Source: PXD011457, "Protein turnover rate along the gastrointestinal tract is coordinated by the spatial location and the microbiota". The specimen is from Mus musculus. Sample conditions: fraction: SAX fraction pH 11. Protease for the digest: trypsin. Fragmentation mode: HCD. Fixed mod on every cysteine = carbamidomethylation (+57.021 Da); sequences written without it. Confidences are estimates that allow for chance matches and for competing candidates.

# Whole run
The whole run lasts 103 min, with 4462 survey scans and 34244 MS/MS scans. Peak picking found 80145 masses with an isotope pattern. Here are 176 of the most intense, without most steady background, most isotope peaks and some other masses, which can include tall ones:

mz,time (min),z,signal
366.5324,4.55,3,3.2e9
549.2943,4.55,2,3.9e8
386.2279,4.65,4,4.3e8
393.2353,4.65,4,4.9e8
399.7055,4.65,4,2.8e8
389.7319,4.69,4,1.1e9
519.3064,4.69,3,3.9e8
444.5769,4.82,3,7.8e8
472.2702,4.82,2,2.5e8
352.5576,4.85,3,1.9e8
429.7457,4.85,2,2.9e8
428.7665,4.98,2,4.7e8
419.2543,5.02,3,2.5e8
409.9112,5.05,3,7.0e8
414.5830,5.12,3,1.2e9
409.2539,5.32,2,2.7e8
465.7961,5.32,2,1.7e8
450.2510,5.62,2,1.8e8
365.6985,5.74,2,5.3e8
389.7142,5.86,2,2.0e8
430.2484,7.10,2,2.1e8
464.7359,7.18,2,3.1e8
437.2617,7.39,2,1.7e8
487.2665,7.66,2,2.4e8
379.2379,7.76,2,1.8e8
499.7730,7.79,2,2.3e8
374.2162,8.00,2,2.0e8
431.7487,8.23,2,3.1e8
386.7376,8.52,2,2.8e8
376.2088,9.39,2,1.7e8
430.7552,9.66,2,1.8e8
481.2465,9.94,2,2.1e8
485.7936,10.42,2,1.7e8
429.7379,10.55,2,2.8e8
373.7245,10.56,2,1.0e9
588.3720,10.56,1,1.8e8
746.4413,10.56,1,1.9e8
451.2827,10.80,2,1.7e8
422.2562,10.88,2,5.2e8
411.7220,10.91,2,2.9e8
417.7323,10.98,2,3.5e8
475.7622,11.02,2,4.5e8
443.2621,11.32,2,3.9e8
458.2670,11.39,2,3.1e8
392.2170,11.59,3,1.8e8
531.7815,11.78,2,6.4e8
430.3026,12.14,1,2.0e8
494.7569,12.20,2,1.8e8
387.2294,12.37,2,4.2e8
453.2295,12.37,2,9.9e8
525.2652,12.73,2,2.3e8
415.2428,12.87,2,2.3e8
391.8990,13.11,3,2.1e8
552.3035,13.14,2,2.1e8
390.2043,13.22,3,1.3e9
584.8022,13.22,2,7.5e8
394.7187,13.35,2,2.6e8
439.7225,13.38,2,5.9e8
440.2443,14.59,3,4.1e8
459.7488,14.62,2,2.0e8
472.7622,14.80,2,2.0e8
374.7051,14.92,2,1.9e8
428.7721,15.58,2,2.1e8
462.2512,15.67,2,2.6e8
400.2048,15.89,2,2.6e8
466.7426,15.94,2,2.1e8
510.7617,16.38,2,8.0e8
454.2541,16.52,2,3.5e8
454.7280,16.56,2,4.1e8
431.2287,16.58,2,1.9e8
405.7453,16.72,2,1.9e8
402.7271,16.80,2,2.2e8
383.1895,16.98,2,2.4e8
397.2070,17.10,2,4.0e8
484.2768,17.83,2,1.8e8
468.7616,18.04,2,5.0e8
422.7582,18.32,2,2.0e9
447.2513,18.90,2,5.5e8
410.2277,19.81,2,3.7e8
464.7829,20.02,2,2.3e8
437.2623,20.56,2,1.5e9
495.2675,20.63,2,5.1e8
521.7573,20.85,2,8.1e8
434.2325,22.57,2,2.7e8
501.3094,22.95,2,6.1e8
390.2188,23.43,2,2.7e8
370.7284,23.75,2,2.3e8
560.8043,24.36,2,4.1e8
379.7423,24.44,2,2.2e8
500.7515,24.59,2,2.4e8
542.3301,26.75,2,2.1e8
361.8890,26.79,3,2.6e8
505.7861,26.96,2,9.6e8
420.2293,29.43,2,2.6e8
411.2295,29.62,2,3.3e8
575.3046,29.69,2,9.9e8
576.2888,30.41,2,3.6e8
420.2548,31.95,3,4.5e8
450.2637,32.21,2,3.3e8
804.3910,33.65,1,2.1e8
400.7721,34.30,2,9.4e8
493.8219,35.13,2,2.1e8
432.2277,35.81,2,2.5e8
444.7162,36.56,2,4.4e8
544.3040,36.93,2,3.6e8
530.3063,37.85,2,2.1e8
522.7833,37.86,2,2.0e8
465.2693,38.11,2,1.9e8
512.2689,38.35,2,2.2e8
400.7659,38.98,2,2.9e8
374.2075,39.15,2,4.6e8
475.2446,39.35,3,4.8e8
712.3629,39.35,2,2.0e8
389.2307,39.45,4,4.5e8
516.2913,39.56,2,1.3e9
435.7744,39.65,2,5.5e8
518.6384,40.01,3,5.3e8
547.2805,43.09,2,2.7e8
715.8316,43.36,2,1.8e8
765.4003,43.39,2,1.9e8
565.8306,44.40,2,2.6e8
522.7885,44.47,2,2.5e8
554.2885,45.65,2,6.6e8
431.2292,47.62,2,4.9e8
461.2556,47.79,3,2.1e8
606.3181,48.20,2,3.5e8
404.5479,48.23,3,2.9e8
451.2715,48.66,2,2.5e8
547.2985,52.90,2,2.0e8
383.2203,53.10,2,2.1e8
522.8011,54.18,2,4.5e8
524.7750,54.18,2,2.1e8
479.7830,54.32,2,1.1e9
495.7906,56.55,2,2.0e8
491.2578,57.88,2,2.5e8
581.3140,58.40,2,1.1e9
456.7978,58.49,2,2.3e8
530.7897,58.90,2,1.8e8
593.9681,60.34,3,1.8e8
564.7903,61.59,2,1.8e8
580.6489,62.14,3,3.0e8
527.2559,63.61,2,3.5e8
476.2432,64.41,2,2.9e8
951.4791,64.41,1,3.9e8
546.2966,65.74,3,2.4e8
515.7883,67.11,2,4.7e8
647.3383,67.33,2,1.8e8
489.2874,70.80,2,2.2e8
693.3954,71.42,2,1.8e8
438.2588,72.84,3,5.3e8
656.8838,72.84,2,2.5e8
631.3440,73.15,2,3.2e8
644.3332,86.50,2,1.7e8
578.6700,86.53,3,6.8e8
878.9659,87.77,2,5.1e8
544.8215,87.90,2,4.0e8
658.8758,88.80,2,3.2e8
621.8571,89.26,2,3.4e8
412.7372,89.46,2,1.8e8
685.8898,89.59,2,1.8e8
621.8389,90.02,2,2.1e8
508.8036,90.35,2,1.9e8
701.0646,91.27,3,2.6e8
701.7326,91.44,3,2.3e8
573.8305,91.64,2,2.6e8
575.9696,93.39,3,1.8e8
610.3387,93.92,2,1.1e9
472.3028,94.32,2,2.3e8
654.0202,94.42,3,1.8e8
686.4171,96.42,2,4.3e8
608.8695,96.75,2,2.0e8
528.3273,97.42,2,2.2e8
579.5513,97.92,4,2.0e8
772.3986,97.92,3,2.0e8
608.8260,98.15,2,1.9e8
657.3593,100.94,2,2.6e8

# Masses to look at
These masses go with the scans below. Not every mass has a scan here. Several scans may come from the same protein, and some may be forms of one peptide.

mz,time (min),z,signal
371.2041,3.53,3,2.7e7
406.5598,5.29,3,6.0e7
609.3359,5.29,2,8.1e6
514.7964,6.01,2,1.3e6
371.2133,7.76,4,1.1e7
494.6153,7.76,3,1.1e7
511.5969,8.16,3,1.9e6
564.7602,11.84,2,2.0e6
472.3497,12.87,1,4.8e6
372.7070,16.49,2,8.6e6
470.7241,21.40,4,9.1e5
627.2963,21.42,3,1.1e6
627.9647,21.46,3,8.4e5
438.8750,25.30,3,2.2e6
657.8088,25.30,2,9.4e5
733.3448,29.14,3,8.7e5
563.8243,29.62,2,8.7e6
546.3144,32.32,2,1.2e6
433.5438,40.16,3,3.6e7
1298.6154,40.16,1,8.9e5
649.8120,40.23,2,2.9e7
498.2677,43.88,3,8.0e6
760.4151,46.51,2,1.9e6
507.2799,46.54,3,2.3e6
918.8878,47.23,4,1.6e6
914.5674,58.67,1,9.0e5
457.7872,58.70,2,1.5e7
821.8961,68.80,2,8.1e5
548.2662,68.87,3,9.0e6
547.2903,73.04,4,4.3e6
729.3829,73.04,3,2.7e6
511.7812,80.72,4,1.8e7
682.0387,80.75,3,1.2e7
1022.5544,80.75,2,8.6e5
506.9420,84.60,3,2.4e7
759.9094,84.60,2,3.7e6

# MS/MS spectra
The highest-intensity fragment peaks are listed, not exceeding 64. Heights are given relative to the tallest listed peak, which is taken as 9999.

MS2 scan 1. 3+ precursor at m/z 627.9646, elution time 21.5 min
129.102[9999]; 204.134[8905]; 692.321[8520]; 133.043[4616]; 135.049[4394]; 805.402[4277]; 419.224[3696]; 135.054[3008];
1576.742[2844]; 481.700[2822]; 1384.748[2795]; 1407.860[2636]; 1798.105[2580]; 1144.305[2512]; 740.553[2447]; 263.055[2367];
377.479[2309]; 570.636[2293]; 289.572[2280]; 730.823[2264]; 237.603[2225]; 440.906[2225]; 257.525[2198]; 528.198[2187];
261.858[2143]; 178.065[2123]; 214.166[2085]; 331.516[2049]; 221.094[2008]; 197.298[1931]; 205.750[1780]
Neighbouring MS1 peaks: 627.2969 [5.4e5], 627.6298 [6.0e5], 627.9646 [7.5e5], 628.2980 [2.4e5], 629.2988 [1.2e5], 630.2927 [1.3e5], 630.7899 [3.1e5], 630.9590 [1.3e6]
First choice: NKRDQCCIISGESGAGK as its M+2 isotope (probable, 90%)
Source protein: Unconventional myosin-VIIb (Myo7b, Q99MZ6)
Assignments: y1-18 (129.102), y2 (204.134), y8 (692.321), imm. C(cam) (133.043), y9 (805.402), y5 (419.224), b7^2 (481.700)

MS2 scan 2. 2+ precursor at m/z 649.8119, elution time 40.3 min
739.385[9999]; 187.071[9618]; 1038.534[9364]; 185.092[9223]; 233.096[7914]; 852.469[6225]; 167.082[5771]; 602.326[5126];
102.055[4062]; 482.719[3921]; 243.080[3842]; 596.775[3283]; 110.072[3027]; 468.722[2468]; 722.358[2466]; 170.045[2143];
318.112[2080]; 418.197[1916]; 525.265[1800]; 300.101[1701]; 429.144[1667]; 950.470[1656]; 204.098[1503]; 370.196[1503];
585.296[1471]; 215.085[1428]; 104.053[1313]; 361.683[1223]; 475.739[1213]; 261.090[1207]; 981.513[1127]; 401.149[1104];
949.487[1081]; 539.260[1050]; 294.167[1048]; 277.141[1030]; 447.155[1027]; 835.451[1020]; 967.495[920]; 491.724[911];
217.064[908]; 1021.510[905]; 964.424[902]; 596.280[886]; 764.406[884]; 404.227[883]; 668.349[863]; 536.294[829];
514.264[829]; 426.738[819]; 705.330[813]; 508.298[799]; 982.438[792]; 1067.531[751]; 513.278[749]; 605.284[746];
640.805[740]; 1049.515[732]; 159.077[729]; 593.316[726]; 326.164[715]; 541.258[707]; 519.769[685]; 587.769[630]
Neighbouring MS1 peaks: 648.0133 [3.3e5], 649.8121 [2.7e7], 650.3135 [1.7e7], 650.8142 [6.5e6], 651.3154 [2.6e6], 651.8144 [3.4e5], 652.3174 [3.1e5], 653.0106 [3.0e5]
First choice: EMGEIHRELNA (confident, 99%)
Source protein: Epithelial cell adhesion molecule (Epcam, Q99JW5)
Assignments: y6 (739.385), y2-17 (187.071), y9 (1038.534), a2 (233.096), y7 (852.469), y5 (602.326), a1 (102.055), b8-18^2 (482.719), b2-18 (243.080), b10-17^2 (596.775), imm. H (110.072), y6-17 (722.358), b3 (318.112), b7-18^2 (418.197), b3-18 (300.101), b4-18 (429.144), y2 (204.098), y6^2 (370.196), y10^2 (585.296), imm. M (104.053), y6-17^2 (361.683), b2 (261.090), y8 (981.513), b9-18^2 (539.260), internal-HR (294.167), b4 (447.155), b8^2 (491.724), y9-17 (1021.510), b8-18 (964.424), b10-18^2 (596.280), internal-EIHR (536.294), y7^2 (426.738), b8 (982.438), internal-RELN (513.278), b10^2 (605.284), precursor-18^2 (640.805), y9^2 (519.769)

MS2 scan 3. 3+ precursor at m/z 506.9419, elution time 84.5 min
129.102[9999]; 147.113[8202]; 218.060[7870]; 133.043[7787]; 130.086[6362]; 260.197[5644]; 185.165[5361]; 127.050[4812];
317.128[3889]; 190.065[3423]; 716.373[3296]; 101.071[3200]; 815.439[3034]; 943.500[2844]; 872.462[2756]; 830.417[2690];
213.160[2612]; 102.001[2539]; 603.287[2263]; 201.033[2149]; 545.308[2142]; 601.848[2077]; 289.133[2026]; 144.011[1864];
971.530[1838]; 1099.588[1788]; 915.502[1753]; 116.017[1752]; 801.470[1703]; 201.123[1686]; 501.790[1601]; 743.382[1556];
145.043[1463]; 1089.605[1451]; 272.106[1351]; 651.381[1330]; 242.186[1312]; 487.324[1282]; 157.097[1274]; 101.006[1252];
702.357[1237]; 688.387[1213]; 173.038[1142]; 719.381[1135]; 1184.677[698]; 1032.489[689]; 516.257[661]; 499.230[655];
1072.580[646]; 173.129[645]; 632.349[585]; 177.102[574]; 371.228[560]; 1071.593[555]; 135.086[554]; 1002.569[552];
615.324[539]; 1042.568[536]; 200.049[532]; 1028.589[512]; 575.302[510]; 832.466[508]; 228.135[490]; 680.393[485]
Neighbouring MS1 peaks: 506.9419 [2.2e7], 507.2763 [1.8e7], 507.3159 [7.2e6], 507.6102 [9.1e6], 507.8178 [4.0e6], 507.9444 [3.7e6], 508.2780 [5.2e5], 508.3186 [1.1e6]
First choice: CGVISPRFDVQLK (confident, 99%)
Source protein: Small ribosomal subunit protein uS8 (Rps15a, P62245)
Assignments: y1-18 (129.102), y1 (147.113), b2 (218.060), a1 (133.043), y1-17 (130.086), y2 (260.197), internal-VI-28 (185.165), b3 (317.128), a2 (190.065), imm. Q (101.071), internal-VI (213.160), y9^2 (545.308), y10^2 (601.848), a3 (289.133), internal-IS (201.123), y8^2 (501.790), internal-PRFDVQ (743.382), y9 (1089.605), y11^2 (651.381), y2-18 (242.186), y4 (487.324), internal-GV (157.097), y10-18 (1184.677), b9 (1032.489), internal-PRFD (516.257), b5-18 (499.230), y9-17 (1072.580), internal-IS-28 (173.129), y3-17 (371.228), y9-18 (1071.593), y8 (1002.569), internal-PRFDV (615.324), b2-18 (200.049), internal-VQ (228.135)

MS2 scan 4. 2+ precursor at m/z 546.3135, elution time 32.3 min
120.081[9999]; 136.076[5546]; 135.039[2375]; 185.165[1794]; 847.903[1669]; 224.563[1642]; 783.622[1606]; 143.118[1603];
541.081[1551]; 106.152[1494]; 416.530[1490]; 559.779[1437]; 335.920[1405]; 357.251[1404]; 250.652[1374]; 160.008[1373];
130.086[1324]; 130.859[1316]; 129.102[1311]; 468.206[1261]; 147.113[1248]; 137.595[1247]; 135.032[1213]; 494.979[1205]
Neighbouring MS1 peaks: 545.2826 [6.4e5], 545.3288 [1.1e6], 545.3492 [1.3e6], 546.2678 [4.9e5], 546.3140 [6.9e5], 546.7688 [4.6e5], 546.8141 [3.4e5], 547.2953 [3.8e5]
First choice: unidentified

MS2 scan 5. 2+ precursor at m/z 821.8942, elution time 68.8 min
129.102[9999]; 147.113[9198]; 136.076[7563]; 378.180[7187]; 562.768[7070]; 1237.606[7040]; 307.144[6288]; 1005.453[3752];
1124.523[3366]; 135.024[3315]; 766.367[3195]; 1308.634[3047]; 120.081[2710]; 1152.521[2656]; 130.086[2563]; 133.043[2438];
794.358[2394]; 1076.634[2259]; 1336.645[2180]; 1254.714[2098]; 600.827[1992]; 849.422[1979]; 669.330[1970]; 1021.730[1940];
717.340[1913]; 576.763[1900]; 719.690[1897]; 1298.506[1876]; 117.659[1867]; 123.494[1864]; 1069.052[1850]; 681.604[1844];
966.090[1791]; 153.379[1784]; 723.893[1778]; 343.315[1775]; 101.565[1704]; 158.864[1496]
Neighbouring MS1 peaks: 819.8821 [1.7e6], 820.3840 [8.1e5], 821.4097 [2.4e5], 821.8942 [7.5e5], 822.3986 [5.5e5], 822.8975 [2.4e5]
First choice: CKRDSFPNFLACK (confident, 99%)
Source protein: NADH dehydrogenase [ubiquinone] 1 beta subcomplex subunit 7 (Ndufb7, Q9CR61)
Assignments: y1-18 (129.102), y1 (147.113), y3 (378.180), y2 (307.144), b8 (1005.453), a9 (1124.523), a6 (766.367), imm. F (120.081), b9 (1152.521), y1-17 (130.086), a1 (133.043), b6 (794.358), b11 (1336.645), y7 (849.422), b9^2 (576.763)

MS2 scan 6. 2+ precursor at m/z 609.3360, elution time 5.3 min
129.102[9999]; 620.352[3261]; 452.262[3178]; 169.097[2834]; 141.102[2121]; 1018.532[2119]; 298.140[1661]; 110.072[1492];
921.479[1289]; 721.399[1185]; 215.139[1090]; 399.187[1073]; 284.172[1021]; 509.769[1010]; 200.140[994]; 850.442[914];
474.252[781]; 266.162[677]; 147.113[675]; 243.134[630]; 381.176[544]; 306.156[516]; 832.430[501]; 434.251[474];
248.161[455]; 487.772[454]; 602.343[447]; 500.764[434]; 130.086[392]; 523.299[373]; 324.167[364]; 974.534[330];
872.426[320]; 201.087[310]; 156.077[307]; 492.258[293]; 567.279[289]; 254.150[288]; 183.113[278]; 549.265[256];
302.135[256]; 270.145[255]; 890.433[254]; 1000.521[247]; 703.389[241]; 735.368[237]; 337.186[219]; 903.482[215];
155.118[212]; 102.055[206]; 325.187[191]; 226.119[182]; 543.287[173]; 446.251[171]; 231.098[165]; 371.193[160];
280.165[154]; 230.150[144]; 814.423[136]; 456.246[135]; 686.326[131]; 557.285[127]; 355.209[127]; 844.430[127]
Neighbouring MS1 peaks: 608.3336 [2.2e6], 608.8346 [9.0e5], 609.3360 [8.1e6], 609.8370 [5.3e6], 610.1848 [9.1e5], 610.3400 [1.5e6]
First choice: AKPAETPAPAHK (confident, 99%)
Source protein: Dihydrolipoyllysine-residue succinyltransferase component of 2-oxoglutarate dehydrogenase complex, mitochondrial (Dlst, Q9D2G2)
Assignments: y1-18 (129.102), y6 (620.352), y4 (452.262), internal-PA (169.097), internal-PA-28 (141.102), y10 (1018.532), internal-PAE (298.140), imm. H (110.072), y9 (921.479), y7 (721.399), internal-PAET (399.187), y2 (284.172), y10^2 (509.769), b2 (200.140), y8 (850.442), y2-18 (266.162), y1 (147.113), internal-PAH (306.156), y8-18 (832.430), y4-18 (434.251), y10-18^2 (500.764), y1-17 (130.086), y5 (523.299), internal-AE (201.087), internal-PAETPA (567.279), b2-17 (183.113), internal-AET (302.135), internal-TPA (270.145), y10-18 (1000.521), y7-18 (703.389), internal-PAPA (337.186), imm. E (102.055), internal-ET (231.098), b3-17 (280.165), y3 (355.209)

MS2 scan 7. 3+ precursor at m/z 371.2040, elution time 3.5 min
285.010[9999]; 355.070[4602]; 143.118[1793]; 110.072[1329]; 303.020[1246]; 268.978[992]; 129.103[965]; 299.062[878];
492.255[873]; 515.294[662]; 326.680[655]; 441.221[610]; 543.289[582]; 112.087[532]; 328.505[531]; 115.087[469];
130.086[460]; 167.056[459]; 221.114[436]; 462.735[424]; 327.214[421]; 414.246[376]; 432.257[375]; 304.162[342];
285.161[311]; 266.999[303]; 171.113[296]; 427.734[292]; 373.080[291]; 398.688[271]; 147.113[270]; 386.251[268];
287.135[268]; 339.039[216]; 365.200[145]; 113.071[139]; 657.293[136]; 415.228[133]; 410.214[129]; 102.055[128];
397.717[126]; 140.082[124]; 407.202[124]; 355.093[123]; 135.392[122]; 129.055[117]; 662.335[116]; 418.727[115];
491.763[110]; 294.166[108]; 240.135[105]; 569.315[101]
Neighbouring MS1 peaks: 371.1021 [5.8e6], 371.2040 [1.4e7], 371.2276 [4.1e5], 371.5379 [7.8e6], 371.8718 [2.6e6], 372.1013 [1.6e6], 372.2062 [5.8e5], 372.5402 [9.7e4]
First choice: GLRSEHREK (confident, 99%)
Source protein: Dihydrolipoyllysine-residue succinyltransferase component of 2-oxoglutarate dehydrogenase complex, mitochondrial (Dlst, Q9D2G2)
Assignments: a2 (143.118), imm. H (110.072), y1-18 (129.103), a5 (515.294), b5 (543.289), imm. R-17 (112.087), y1-17 (130.086), y7-17^2 (462.735), b3 (327.214), b4 (414.246), y3 (432.257), y4^2 (285.161), b2 (171.113), y1 (147.113), a4 (386.251), precursor-18^3 (365.200), y3-17 (415.228), b7-17^2 (410.214), imm. E (102.055), b6-18 (662.335), b7^2 (418.727), y4 (569.315)

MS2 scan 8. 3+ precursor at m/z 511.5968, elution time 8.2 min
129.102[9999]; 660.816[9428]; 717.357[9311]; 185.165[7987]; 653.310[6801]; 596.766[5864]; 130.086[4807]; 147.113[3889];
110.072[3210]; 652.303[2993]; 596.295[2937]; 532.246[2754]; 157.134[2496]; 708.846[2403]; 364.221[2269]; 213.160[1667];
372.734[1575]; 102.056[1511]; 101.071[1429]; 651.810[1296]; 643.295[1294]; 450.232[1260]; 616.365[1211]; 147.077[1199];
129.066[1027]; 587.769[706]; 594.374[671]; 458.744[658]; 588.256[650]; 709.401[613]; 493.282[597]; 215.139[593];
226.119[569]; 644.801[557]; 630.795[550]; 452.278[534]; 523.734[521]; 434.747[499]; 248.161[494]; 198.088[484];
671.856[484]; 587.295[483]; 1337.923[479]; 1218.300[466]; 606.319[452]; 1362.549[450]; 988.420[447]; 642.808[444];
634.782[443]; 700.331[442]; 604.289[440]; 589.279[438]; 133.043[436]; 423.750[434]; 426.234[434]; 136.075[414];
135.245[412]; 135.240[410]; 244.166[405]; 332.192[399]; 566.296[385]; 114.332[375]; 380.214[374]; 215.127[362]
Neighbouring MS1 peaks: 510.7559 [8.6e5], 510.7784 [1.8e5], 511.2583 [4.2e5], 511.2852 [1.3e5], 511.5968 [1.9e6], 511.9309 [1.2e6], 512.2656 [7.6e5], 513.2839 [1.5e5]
First choice: VLECYHRRSGQK (confident, 99%)
Source protein: MAP kinase-activated protein kinase 3 (Mapkapk3, Q3UMW7)
Assignments: y1-18 (129.102), y10^2 (660.816), y11^2 (717.357), a2 (185.165), y1-17 (130.086), y1 (147.113), imm. H (110.072), y10-17^2 (652.303), y9^2 (596.295), y11-17^2 (708.846), b2 (213.160), imm. E (102.056), imm. Q (101.071), y10-18^2 (651.810), y7^2 (434.747), y9-18^2 (587.295), imm. C(cam) (133.043), y7-17^2 (426.234), imm. Y (136.075), y3 (332.192)

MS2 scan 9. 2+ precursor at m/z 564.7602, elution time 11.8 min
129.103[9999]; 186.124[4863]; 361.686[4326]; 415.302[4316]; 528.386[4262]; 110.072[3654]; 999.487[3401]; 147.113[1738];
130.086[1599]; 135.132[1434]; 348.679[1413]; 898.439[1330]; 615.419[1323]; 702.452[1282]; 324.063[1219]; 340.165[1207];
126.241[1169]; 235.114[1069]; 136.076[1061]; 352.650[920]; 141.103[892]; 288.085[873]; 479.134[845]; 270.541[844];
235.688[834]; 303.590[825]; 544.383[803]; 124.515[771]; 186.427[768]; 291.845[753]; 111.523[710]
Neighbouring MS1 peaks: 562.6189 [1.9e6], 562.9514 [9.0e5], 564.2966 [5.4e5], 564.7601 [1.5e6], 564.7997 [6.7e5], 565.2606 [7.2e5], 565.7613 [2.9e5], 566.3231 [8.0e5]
First choice: no reliable match

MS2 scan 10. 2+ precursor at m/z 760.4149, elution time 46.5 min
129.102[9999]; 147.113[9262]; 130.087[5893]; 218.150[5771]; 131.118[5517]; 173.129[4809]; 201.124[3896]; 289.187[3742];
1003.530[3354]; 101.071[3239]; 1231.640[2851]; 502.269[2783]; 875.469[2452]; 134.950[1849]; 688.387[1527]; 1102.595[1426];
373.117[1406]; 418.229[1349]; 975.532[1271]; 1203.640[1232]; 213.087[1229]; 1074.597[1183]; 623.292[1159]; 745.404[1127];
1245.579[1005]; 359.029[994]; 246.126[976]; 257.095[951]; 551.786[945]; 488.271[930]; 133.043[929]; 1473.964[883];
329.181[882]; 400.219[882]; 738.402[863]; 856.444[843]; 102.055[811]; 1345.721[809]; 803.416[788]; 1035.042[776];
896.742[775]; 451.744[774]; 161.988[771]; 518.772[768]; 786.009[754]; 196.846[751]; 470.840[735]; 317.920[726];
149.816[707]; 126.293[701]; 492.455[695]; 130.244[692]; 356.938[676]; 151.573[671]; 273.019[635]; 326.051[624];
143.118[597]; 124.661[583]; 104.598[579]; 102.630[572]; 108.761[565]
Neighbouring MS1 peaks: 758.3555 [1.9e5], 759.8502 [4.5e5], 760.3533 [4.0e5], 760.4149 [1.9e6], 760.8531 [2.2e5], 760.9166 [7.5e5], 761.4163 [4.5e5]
First choice: TVQYRVQGAVEAAK (confident, 99%)
Source protein: Carboxypeptidase Q (Cpq, Q9WVJ3)
Assignments: y1-18 (129.102), y1 (147.113), y1-17 (130.087), y2 (218.150), a2 (173.129), b2 (201.124), y3 (289.187), b9 (1003.530), imm. Q (101.071), b11 (1231.640), b9^2 (502.269), b7 (875.469), b10 (1102.595), y4 (418.229), a9 (975.532), a11 (1203.640), a10 (1074.597), b3 (329.181), y4-18 (400.219), imm. E (102.055)

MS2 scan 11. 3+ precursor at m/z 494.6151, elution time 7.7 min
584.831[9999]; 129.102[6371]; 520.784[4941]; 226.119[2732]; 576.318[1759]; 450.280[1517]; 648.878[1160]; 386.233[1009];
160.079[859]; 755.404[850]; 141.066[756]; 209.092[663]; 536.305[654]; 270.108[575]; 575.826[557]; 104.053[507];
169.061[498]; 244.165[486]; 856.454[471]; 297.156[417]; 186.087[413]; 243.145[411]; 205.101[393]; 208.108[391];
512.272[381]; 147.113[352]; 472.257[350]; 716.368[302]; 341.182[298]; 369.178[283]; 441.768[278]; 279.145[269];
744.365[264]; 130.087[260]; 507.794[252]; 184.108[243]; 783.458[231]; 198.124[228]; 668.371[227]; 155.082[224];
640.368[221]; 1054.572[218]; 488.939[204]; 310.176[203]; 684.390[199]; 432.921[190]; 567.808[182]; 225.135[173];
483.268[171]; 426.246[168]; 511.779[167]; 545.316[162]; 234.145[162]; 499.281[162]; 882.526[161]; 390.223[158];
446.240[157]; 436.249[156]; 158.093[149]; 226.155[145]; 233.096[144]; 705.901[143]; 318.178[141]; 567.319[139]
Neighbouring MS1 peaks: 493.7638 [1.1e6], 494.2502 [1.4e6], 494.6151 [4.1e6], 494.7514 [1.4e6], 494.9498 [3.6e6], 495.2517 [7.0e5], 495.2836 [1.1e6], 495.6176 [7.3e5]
First choice: ANKPGDVVRARNGK (confident, 99%)
Source protein: Cytosol aminopeptidase (Lap3, Q9CPY7)
Assignments: y11^2 (584.831), y1-18 (129.102), b5-17^2 (226.119), y11-17^2 (576.318), y8^2 (450.280), y12^2 (648.878), y10^2 (536.305), internal-PGD (270.108), y11-18^2 (575.826), b2-17 (169.061), b3-17 (297.156), b2 (186.087), internal-NK (243.145), y1 (147.113), internal-PGDV (369.178), y8-17^2 (441.768), y1-17 (130.087), y9^2 (507.794), y7-17 (783.458), b13^2 (668.371), internal-PG (155.082), y12-17^2 (640.368), y10-17 (1054.572), precursor-17^3 (488.939), y6-17 (684.390), y12^3 (432.921), y5 (545.316), y9-17^2 (499.281), y8-17 (882.526), y11^3 (390.223), a2 (158.093), internal-KP (226.155), y13^2 (705.901), y3 (318.178)

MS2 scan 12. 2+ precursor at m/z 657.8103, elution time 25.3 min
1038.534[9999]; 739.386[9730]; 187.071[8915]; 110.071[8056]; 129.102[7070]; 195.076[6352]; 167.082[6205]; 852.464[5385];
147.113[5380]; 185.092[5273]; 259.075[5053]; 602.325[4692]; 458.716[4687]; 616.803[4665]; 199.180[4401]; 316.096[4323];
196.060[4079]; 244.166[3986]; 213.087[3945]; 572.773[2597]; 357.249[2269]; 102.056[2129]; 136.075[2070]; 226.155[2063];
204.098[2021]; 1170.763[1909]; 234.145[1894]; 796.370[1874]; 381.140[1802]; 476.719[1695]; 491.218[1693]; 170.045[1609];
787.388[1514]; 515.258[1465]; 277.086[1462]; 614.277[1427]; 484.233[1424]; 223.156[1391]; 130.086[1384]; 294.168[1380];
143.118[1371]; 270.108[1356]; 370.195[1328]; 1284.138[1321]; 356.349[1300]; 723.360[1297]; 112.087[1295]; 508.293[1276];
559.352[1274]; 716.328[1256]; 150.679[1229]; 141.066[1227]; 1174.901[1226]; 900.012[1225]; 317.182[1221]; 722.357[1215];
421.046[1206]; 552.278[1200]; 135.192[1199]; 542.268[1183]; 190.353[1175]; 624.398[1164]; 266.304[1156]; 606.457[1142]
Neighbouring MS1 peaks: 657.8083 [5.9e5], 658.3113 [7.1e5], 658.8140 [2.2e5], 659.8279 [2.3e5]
Compared with scan 2, this peptide measures about 16.00 Da heavier. Recurring here: that scan's y2, y5, y6, y6^2, y7 and y9. Moved by the same mass: scan 2's b2 to 277.086.
First choice: EM(ox)GEIHRELNA (confident, 99%)
Source protein: Epithelial cell adhesion molecule (Epcam, Q99JW5)
Assignments: y9 (1038.534), y6 (739.386), y2-17 (187.071), imm. H (110.071), y7 (852.464), b2-18 (259.075), y5 (602.325), b3-18 (316.096), b2-64 (213.087), a1 (102.056), y2 (204.098), b2 (277.086), b3-64 (270.108), y6^2 (370.195), imm. R-17 (112.087), y3 (317.182), y6-17 (722.357)

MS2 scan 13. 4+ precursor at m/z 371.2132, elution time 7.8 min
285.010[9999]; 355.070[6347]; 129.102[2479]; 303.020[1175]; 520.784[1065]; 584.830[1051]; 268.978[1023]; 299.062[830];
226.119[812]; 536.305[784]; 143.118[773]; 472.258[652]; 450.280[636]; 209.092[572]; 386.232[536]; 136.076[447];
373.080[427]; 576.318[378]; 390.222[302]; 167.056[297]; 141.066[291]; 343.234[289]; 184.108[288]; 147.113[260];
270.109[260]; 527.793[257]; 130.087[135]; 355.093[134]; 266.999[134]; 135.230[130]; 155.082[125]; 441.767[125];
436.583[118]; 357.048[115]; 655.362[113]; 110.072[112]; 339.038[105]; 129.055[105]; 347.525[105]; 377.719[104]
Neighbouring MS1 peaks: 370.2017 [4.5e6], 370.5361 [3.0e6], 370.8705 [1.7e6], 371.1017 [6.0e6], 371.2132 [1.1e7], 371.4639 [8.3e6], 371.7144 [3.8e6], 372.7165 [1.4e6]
Same neutral mass as scan 11, in a different charge state and at about the same time. Recurring here: scan 11's y1, y8^2, y10^2, y11^2 and y11^3.
First choice: ANKPGDVVRARNGK (probable, 90%)
Source protein: Cytosol aminopeptidase (Lap3, Q9CPY7)
Assignments: y1-18 (129.102), y11^2 (584.830), b5-17^2 (226.119), y10^2 (536.305), y8^2 (450.280), y11-17^2 (576.318), y11^3 (390.222), y1 (147.113), y10-17^2 (527.793), y1-17 (130.087), y8-17^2 (441.767)

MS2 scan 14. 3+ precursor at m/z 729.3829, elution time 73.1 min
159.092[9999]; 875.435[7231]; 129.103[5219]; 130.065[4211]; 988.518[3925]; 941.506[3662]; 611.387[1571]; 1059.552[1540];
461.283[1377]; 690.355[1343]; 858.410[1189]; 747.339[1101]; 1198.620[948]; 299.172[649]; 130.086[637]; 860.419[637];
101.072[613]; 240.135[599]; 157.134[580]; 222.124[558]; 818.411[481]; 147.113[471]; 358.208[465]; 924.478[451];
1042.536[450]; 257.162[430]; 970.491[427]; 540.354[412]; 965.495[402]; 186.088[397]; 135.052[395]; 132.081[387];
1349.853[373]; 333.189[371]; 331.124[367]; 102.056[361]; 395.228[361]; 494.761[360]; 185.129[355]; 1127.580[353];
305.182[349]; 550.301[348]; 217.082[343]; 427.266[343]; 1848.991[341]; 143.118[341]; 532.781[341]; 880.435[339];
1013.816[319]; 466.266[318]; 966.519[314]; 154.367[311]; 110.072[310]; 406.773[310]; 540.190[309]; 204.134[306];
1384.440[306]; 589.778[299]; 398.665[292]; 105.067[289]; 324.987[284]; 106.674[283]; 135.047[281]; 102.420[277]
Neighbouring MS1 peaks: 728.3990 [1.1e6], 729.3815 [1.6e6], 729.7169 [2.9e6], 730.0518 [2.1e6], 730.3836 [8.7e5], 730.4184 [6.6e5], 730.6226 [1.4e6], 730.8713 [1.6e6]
First choice: KQGLLASENWALGQNDRTGK (confident, 99%)
Source protein: Unconventional myosin-VIIb (Myo7b, Q99MZ6)
Assignments: imm. W (159.092), y8 (875.435), y1-18 (129.103), y9 (988.518), b9 (941.506), b6 (611.387), y10 (1059.552), y4 (461.283), y6 (690.355), y8-17 (858.410), b11 (1198.620), internal-QGL (299.172), y1-17 (130.086), imm. Q (101.072), b2-17 (240.135), internal-LA-28 (157.134), y7 (818.411), y1 (147.113), b9-17 (924.478), y10-17 (1042.536), b2 (257.162), b5 (540.354), y18^2 (965.495), internal-QG (186.088), internal-SEN (331.124), imm. E (102.056), y9^2 (494.761), internal-LA (185.129), b10 (1127.580), y3 (305.182), internal-SE (217.082), b4 (427.266), y16^2 (880.435), y2 (204.134)

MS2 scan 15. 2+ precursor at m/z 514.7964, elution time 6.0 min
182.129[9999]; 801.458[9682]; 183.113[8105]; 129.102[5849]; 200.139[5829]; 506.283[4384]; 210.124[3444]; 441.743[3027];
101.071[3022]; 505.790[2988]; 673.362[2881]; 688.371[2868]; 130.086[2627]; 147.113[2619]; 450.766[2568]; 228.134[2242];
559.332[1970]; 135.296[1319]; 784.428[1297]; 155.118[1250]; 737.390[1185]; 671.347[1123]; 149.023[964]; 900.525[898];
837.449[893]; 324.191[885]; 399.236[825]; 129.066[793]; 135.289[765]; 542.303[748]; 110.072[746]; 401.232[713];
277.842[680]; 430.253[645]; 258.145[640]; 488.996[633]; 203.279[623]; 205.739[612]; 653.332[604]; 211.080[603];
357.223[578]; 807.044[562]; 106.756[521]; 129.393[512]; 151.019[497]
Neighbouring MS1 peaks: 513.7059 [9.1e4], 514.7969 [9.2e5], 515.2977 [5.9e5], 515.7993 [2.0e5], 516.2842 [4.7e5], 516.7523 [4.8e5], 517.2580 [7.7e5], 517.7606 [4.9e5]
First choice: QVLERQQK (confident, 99%)
Source protein: Protein-tyrosine kinase 2-beta (Ptk2b, Q9QVP9)
Assignments: y6 (801.458), y1-18 (129.102), a2 (200.139), precursor-17^2 (506.283), b2-18 (210.124), b7^2 (441.743), a1 (101.071), precursor-18^2 (505.790), y5 (688.371), y1-17 (130.086), y1 (147.113), y7^2 (450.766), b2 (228.134), y4 (559.332), y6-17 (784.428), b6-17 (737.390), y5-17 (671.347), y7 (900.525), b3-17 (324.191), internal-LER (399.236), y4-17 (542.303), y6^2 (401.232), y2-17 (258.145)

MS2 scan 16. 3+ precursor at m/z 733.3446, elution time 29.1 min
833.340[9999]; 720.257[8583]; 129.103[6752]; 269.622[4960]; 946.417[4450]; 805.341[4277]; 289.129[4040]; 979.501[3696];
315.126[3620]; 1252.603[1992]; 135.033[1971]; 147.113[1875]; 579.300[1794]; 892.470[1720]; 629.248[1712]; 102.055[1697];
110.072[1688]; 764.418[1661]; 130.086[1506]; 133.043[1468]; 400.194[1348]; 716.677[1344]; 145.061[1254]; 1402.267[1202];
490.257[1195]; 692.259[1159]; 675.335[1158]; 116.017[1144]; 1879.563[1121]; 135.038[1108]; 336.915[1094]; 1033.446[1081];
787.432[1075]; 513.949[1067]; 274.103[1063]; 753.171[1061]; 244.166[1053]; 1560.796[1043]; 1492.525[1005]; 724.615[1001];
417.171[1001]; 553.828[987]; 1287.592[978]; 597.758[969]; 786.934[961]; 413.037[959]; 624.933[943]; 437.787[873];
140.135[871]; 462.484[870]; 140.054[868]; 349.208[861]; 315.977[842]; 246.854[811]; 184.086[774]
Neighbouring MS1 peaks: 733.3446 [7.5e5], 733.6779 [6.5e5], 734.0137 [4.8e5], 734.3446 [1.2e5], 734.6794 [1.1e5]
First choice: RDQCCIISGESGAGKTETTK (confident, 99%)
Source protein: Unconventional myosin-VIIb (Myo7b, Q99MZ6)
Assignments: b6 (833.340), b5 (720.257), y1-18 (129.103), b7 (946.417), a6 (805.341), y10 (979.501), y13 (1252.603), y1 (147.113), y5 (579.300), y9 (892.470), imm. E (102.055), y7 (764.418), y1-17 (130.086), imm. C(cam) (133.043), b3 (400.194), internal-SG (145.061), y10^2 (490.257), a5 (692.259), b8 (1033.446), internal-SGE (274.103), b6^2 (417.171), y3 (349.208)

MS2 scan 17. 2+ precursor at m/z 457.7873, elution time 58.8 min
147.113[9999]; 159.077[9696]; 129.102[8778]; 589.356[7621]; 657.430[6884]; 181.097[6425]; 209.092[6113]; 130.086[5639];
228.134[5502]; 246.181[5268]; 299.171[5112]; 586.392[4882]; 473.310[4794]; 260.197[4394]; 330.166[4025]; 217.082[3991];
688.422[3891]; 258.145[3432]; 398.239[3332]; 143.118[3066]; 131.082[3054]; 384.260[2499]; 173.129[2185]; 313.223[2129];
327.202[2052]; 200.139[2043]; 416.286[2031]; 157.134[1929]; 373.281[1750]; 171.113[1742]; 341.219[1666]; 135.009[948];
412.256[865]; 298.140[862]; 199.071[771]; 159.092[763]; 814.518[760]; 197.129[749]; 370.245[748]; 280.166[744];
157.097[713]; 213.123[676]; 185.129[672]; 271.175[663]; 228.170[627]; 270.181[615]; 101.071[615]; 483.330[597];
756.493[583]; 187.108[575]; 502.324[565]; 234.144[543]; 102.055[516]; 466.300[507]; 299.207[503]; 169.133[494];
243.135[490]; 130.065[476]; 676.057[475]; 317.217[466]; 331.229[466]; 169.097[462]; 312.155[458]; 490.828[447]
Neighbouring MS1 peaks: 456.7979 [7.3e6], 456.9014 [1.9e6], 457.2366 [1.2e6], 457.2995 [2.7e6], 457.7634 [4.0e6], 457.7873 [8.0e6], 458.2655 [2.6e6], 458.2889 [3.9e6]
First choice: TGVAIGGIVK (confident, 99%)
Source protein: Unconventional myosin-VIIb (Myo7b, Q99MZ6)
Assignments: y1 (147.113), b2 (159.077), y1-18 (129.102), y7 (657.430), y1-17 (130.086), internal-GVA (228.134), y2 (246.181), internal-AIGG (299.171), y6 (586.392), y5 (473.310), b3 (258.145), a2 (131.082), internal-GGIV (327.202), y4 (416.286), internal-GVAI (341.219), y2-18 (228.170), internal-GIV (270.181), y8 (756.493)

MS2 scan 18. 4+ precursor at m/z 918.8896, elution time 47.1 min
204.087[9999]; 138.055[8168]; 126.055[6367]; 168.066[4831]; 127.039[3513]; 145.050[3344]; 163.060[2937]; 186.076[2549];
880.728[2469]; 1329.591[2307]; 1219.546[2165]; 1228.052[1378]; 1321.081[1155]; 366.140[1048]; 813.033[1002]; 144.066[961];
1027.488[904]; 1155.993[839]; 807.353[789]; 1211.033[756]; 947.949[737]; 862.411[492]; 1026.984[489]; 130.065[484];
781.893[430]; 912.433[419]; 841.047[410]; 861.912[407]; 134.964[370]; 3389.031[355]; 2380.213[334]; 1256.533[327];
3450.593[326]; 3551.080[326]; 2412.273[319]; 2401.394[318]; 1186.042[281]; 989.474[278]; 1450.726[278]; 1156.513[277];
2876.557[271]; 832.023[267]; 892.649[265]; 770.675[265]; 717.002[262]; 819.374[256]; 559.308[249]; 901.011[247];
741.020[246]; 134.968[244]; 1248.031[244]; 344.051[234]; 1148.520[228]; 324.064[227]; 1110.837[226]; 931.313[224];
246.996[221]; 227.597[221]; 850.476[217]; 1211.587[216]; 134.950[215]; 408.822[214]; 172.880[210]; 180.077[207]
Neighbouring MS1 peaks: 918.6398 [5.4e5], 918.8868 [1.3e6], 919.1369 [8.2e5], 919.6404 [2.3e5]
First choice: QCN(HexNAc2Hex5)GTATCWCVNTAGVRRTDK as its M+1 isotope (probable, 90%)
Source protein: Epithelial cell adhesion molecule (Epcam, Q99JW5)
Assignments: ox HexNAc (204.087), ox HexNAc fragment (138.055), ox HexNAc-2H2O (168.066), ox HexNAc-H2O (186.076), Y1^2 (1329.591), Y0^2 (1228.052), ox HexHexNAc (366.140), ox HexNAc fragment (144.066), y18^2 isotope (1027.488), y16^2 (947.949), y14^2 isotope (862.411), y18^2 (1026.984), y13^2 (781.893), y15^2 (912.433), y14^2 (861.912), y17-18^2 (989.474), y10^2 (559.308)

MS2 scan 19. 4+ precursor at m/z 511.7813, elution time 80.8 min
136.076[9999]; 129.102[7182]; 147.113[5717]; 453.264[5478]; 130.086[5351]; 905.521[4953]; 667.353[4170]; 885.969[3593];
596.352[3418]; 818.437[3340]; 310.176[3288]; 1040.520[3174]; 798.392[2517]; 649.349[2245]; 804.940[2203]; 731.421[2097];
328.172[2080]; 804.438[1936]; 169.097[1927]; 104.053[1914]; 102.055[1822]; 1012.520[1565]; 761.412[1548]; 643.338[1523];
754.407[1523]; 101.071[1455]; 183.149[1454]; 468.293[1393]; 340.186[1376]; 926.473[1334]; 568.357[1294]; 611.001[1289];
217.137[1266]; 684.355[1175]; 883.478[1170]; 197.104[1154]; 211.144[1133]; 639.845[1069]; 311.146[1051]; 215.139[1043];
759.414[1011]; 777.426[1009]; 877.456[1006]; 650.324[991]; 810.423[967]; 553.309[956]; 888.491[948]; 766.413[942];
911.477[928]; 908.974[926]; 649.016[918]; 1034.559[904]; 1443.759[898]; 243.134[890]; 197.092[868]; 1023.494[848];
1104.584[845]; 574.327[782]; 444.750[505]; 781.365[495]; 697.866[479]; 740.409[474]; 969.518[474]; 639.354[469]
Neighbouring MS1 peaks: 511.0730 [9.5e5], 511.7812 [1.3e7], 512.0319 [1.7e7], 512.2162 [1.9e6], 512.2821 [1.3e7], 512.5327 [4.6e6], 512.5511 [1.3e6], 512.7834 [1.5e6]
First choice: VNGRPLEMIEPRTLQYK (confident, 99%)
Source protein: Small ribosomal subunit protein uS9 (Rps16, P14131)
Assignments: imm. Y (136.076), y1-18 (129.102), y1 (147.113), y7^2 (453.264), y1-17 (130.086), y7 (905.521), internal-PRTLQ (596.352), y2 (310.176), internal-NGR (328.172), imm. M (104.053), imm. E (102.055), imm. Q (101.071), internal-PRTL (468.293), internal-PLE (340.186), y15^3 (611.001), y10^2 (639.845), internal-PRTLQY (759.414), y7-17 (888.491), b7 (766.413), y16^3 (649.016), y8 (1034.559), b2-17 (197.092), y9^2 (574.327), y7-17^2 (444.750)

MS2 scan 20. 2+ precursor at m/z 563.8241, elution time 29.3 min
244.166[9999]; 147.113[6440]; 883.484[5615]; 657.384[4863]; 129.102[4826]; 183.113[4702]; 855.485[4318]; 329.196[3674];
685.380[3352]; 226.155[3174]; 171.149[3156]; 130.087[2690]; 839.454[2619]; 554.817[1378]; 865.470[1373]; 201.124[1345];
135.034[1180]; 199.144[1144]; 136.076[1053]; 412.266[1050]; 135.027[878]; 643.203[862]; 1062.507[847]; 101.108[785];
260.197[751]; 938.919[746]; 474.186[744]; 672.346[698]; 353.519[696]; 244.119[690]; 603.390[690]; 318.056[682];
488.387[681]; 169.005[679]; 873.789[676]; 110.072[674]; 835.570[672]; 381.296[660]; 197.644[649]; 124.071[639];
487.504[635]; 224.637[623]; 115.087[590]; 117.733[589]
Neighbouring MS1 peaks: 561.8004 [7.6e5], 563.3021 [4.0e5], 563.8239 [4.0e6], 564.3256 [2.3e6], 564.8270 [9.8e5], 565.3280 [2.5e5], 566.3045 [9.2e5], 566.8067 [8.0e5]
First choice: VVGRCLPTPK (confident, 99%)
Source protein: Large ribosomal subunit protein eL20 (Rpl18a, P62717)
Assignments: y2 (244.166), y1 (147.113), b8 (883.484), a6 (657.384), y1-18 (129.102), a8 (855.485), b6 (685.380), y2-18 (226.155), a2 (171.149), y1-17 (130.087), precursor-18^2 (554.817), b8-18 (865.470), b2 (199.144), b4 (412.266), imm. K (101.108)

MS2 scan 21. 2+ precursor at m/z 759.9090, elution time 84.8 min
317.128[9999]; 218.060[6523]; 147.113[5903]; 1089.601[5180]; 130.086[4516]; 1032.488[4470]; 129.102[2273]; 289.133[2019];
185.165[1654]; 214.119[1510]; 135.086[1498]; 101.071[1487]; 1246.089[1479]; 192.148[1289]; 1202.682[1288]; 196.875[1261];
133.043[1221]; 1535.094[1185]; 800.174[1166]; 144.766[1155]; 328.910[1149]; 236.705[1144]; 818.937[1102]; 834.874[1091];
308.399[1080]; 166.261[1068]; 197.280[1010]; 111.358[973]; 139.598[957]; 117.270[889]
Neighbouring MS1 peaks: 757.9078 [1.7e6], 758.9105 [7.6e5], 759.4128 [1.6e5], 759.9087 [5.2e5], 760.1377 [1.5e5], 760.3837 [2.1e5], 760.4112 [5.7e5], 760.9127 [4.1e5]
The same neutral mass as scan 3, at another charge and at about the same time. Recurring here: that scan's b2, b3, b9, y1 and y9.
First choice: CGVISPRFDVQLK (probable, 90%)
Source protein: Small ribosomal subunit protein uS8 (Rps15a, P62245)
Assignments: b3 (317.128), b2 (218.060), y1 (147.113), y9 (1089.601), y1-17 (130.086), b9 (1032.488), y1-18 (129.102), a3 (289.133), imm. Q (101.071), y10 (1202.682), a1 (133.043)

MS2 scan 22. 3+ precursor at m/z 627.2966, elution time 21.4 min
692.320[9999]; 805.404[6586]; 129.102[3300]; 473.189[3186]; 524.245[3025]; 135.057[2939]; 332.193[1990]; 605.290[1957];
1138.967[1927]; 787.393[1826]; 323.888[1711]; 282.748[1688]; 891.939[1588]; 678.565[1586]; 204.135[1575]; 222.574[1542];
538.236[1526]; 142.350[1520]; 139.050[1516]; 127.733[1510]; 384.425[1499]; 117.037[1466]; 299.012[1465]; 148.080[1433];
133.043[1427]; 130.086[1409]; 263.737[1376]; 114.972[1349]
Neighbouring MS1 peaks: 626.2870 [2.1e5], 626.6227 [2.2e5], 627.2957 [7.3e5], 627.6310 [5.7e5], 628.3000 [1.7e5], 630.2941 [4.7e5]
First choice: NKRDQCCIISGESGAGK (probable, 90%)
Source protein: Unconventional myosin-VIIb (Myo7b, Q99MZ6)
Assignments: y8 (692.320), y9 (805.404), y1-18 (129.102), b7-17^2 (473.189), y4 (332.193), y7 (605.290), y9-18 (787.393), y2 (204.135), imm. C(cam) (133.043), y1-17 (130.086)

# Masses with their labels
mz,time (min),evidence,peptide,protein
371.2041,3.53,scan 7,GLRSEHREK,Dlst
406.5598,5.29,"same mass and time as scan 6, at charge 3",AKPAETPAPAHK,Dlst
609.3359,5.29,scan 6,AKPAETPAPAHK,Dlst
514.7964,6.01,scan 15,QVLERQQK,Ptk2b
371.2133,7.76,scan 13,ANKPGDVVRARNGK,Lap3
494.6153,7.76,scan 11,ANKPGDVVRARNGK,Lap3
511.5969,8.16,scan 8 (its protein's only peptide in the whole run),VLECYHRRSGQK,Mapkapk3 (rests on one peptide)
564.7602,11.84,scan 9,not assigned,-
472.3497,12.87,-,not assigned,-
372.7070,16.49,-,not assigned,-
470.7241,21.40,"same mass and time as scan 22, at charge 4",NKRDQCCIISGESGAGK,Myo7b
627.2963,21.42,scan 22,NKRDQCCIISGESGAGK,Myo7b
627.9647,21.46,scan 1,NKRDQCCIISGESGAGK as its M+2 isotope,Myo7b
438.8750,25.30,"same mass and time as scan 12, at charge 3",EM(ox)GEIHRELNA,Epcam
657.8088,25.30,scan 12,EM(ox)GEIHRELNA,Epcam
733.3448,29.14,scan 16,RDQCCIISGESGAGKTETTK,Myo7b
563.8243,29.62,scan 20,VVGRCLPTPK,Rpl18a
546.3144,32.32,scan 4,not assigned,-
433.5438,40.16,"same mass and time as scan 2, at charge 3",EMGEIHRELNA,Epcam
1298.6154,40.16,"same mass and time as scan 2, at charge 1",EMGEIHRELNA,Epcam
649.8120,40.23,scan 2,EMGEIHRELNA,Epcam
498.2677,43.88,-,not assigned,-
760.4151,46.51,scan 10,TVQYRVQGAVEAAK,Cpq
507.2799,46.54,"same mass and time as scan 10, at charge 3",TVQYRVQGAVEAAK,Cpq
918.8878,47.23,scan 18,QCN(HexNAc2Hex5)GTATCWCVNTAGVRRTDK as its M+1 isotope,Epcam
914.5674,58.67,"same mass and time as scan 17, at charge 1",TGVAIGGIVK,Myo7b
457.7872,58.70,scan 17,TGVAIGGIVK,Myo7b
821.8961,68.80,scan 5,CKRDSFPNFLACK,Ndufb7
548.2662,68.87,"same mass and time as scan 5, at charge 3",CKRDSFPNFLACK,Ndufb7
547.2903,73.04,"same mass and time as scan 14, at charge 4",KQGLLASENWALGQNDRTGK,Myo7b
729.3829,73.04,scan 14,KQGLLASENWALGQNDRTGK,Myo7b
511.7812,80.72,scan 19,VNGRPLEMIEPRTLQYK,Rps16
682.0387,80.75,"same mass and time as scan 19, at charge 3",VNGRPLEMIEPRTLQYK,Rps16
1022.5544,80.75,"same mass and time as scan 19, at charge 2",VNGRPLEMIEPRTLQYK,Rps16
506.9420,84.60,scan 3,CGVISPRFDVQLK,Rps15a
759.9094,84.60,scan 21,CGVISPRFDVQLK,Rps15a

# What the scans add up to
- Scans 1, 14, 16, 17 and 22: 4 peptides of Unconventional myosin-VIIb (Myo7b, Q99MZ6). These scans cover residues 20-29, 148-169 and 1531-1550 of its 2113 residues.
- Scans 2, 12 and 18: 2 peptides of Epithelial cell adhesion molecule (Epcam, Q99JW5). These scans cover residues 109-129 and 305-315 of its 315 residues.
- Scans 6 and 7: 2 peptides of Dihydrolipoyllysine-residue succinyltransferase component of 2-oxoglutarate dehydrogenase complex, mitochondrial (Dlst, Q9D2G2). These scans cover residues 154-165 and 219-227 of its 454 residues.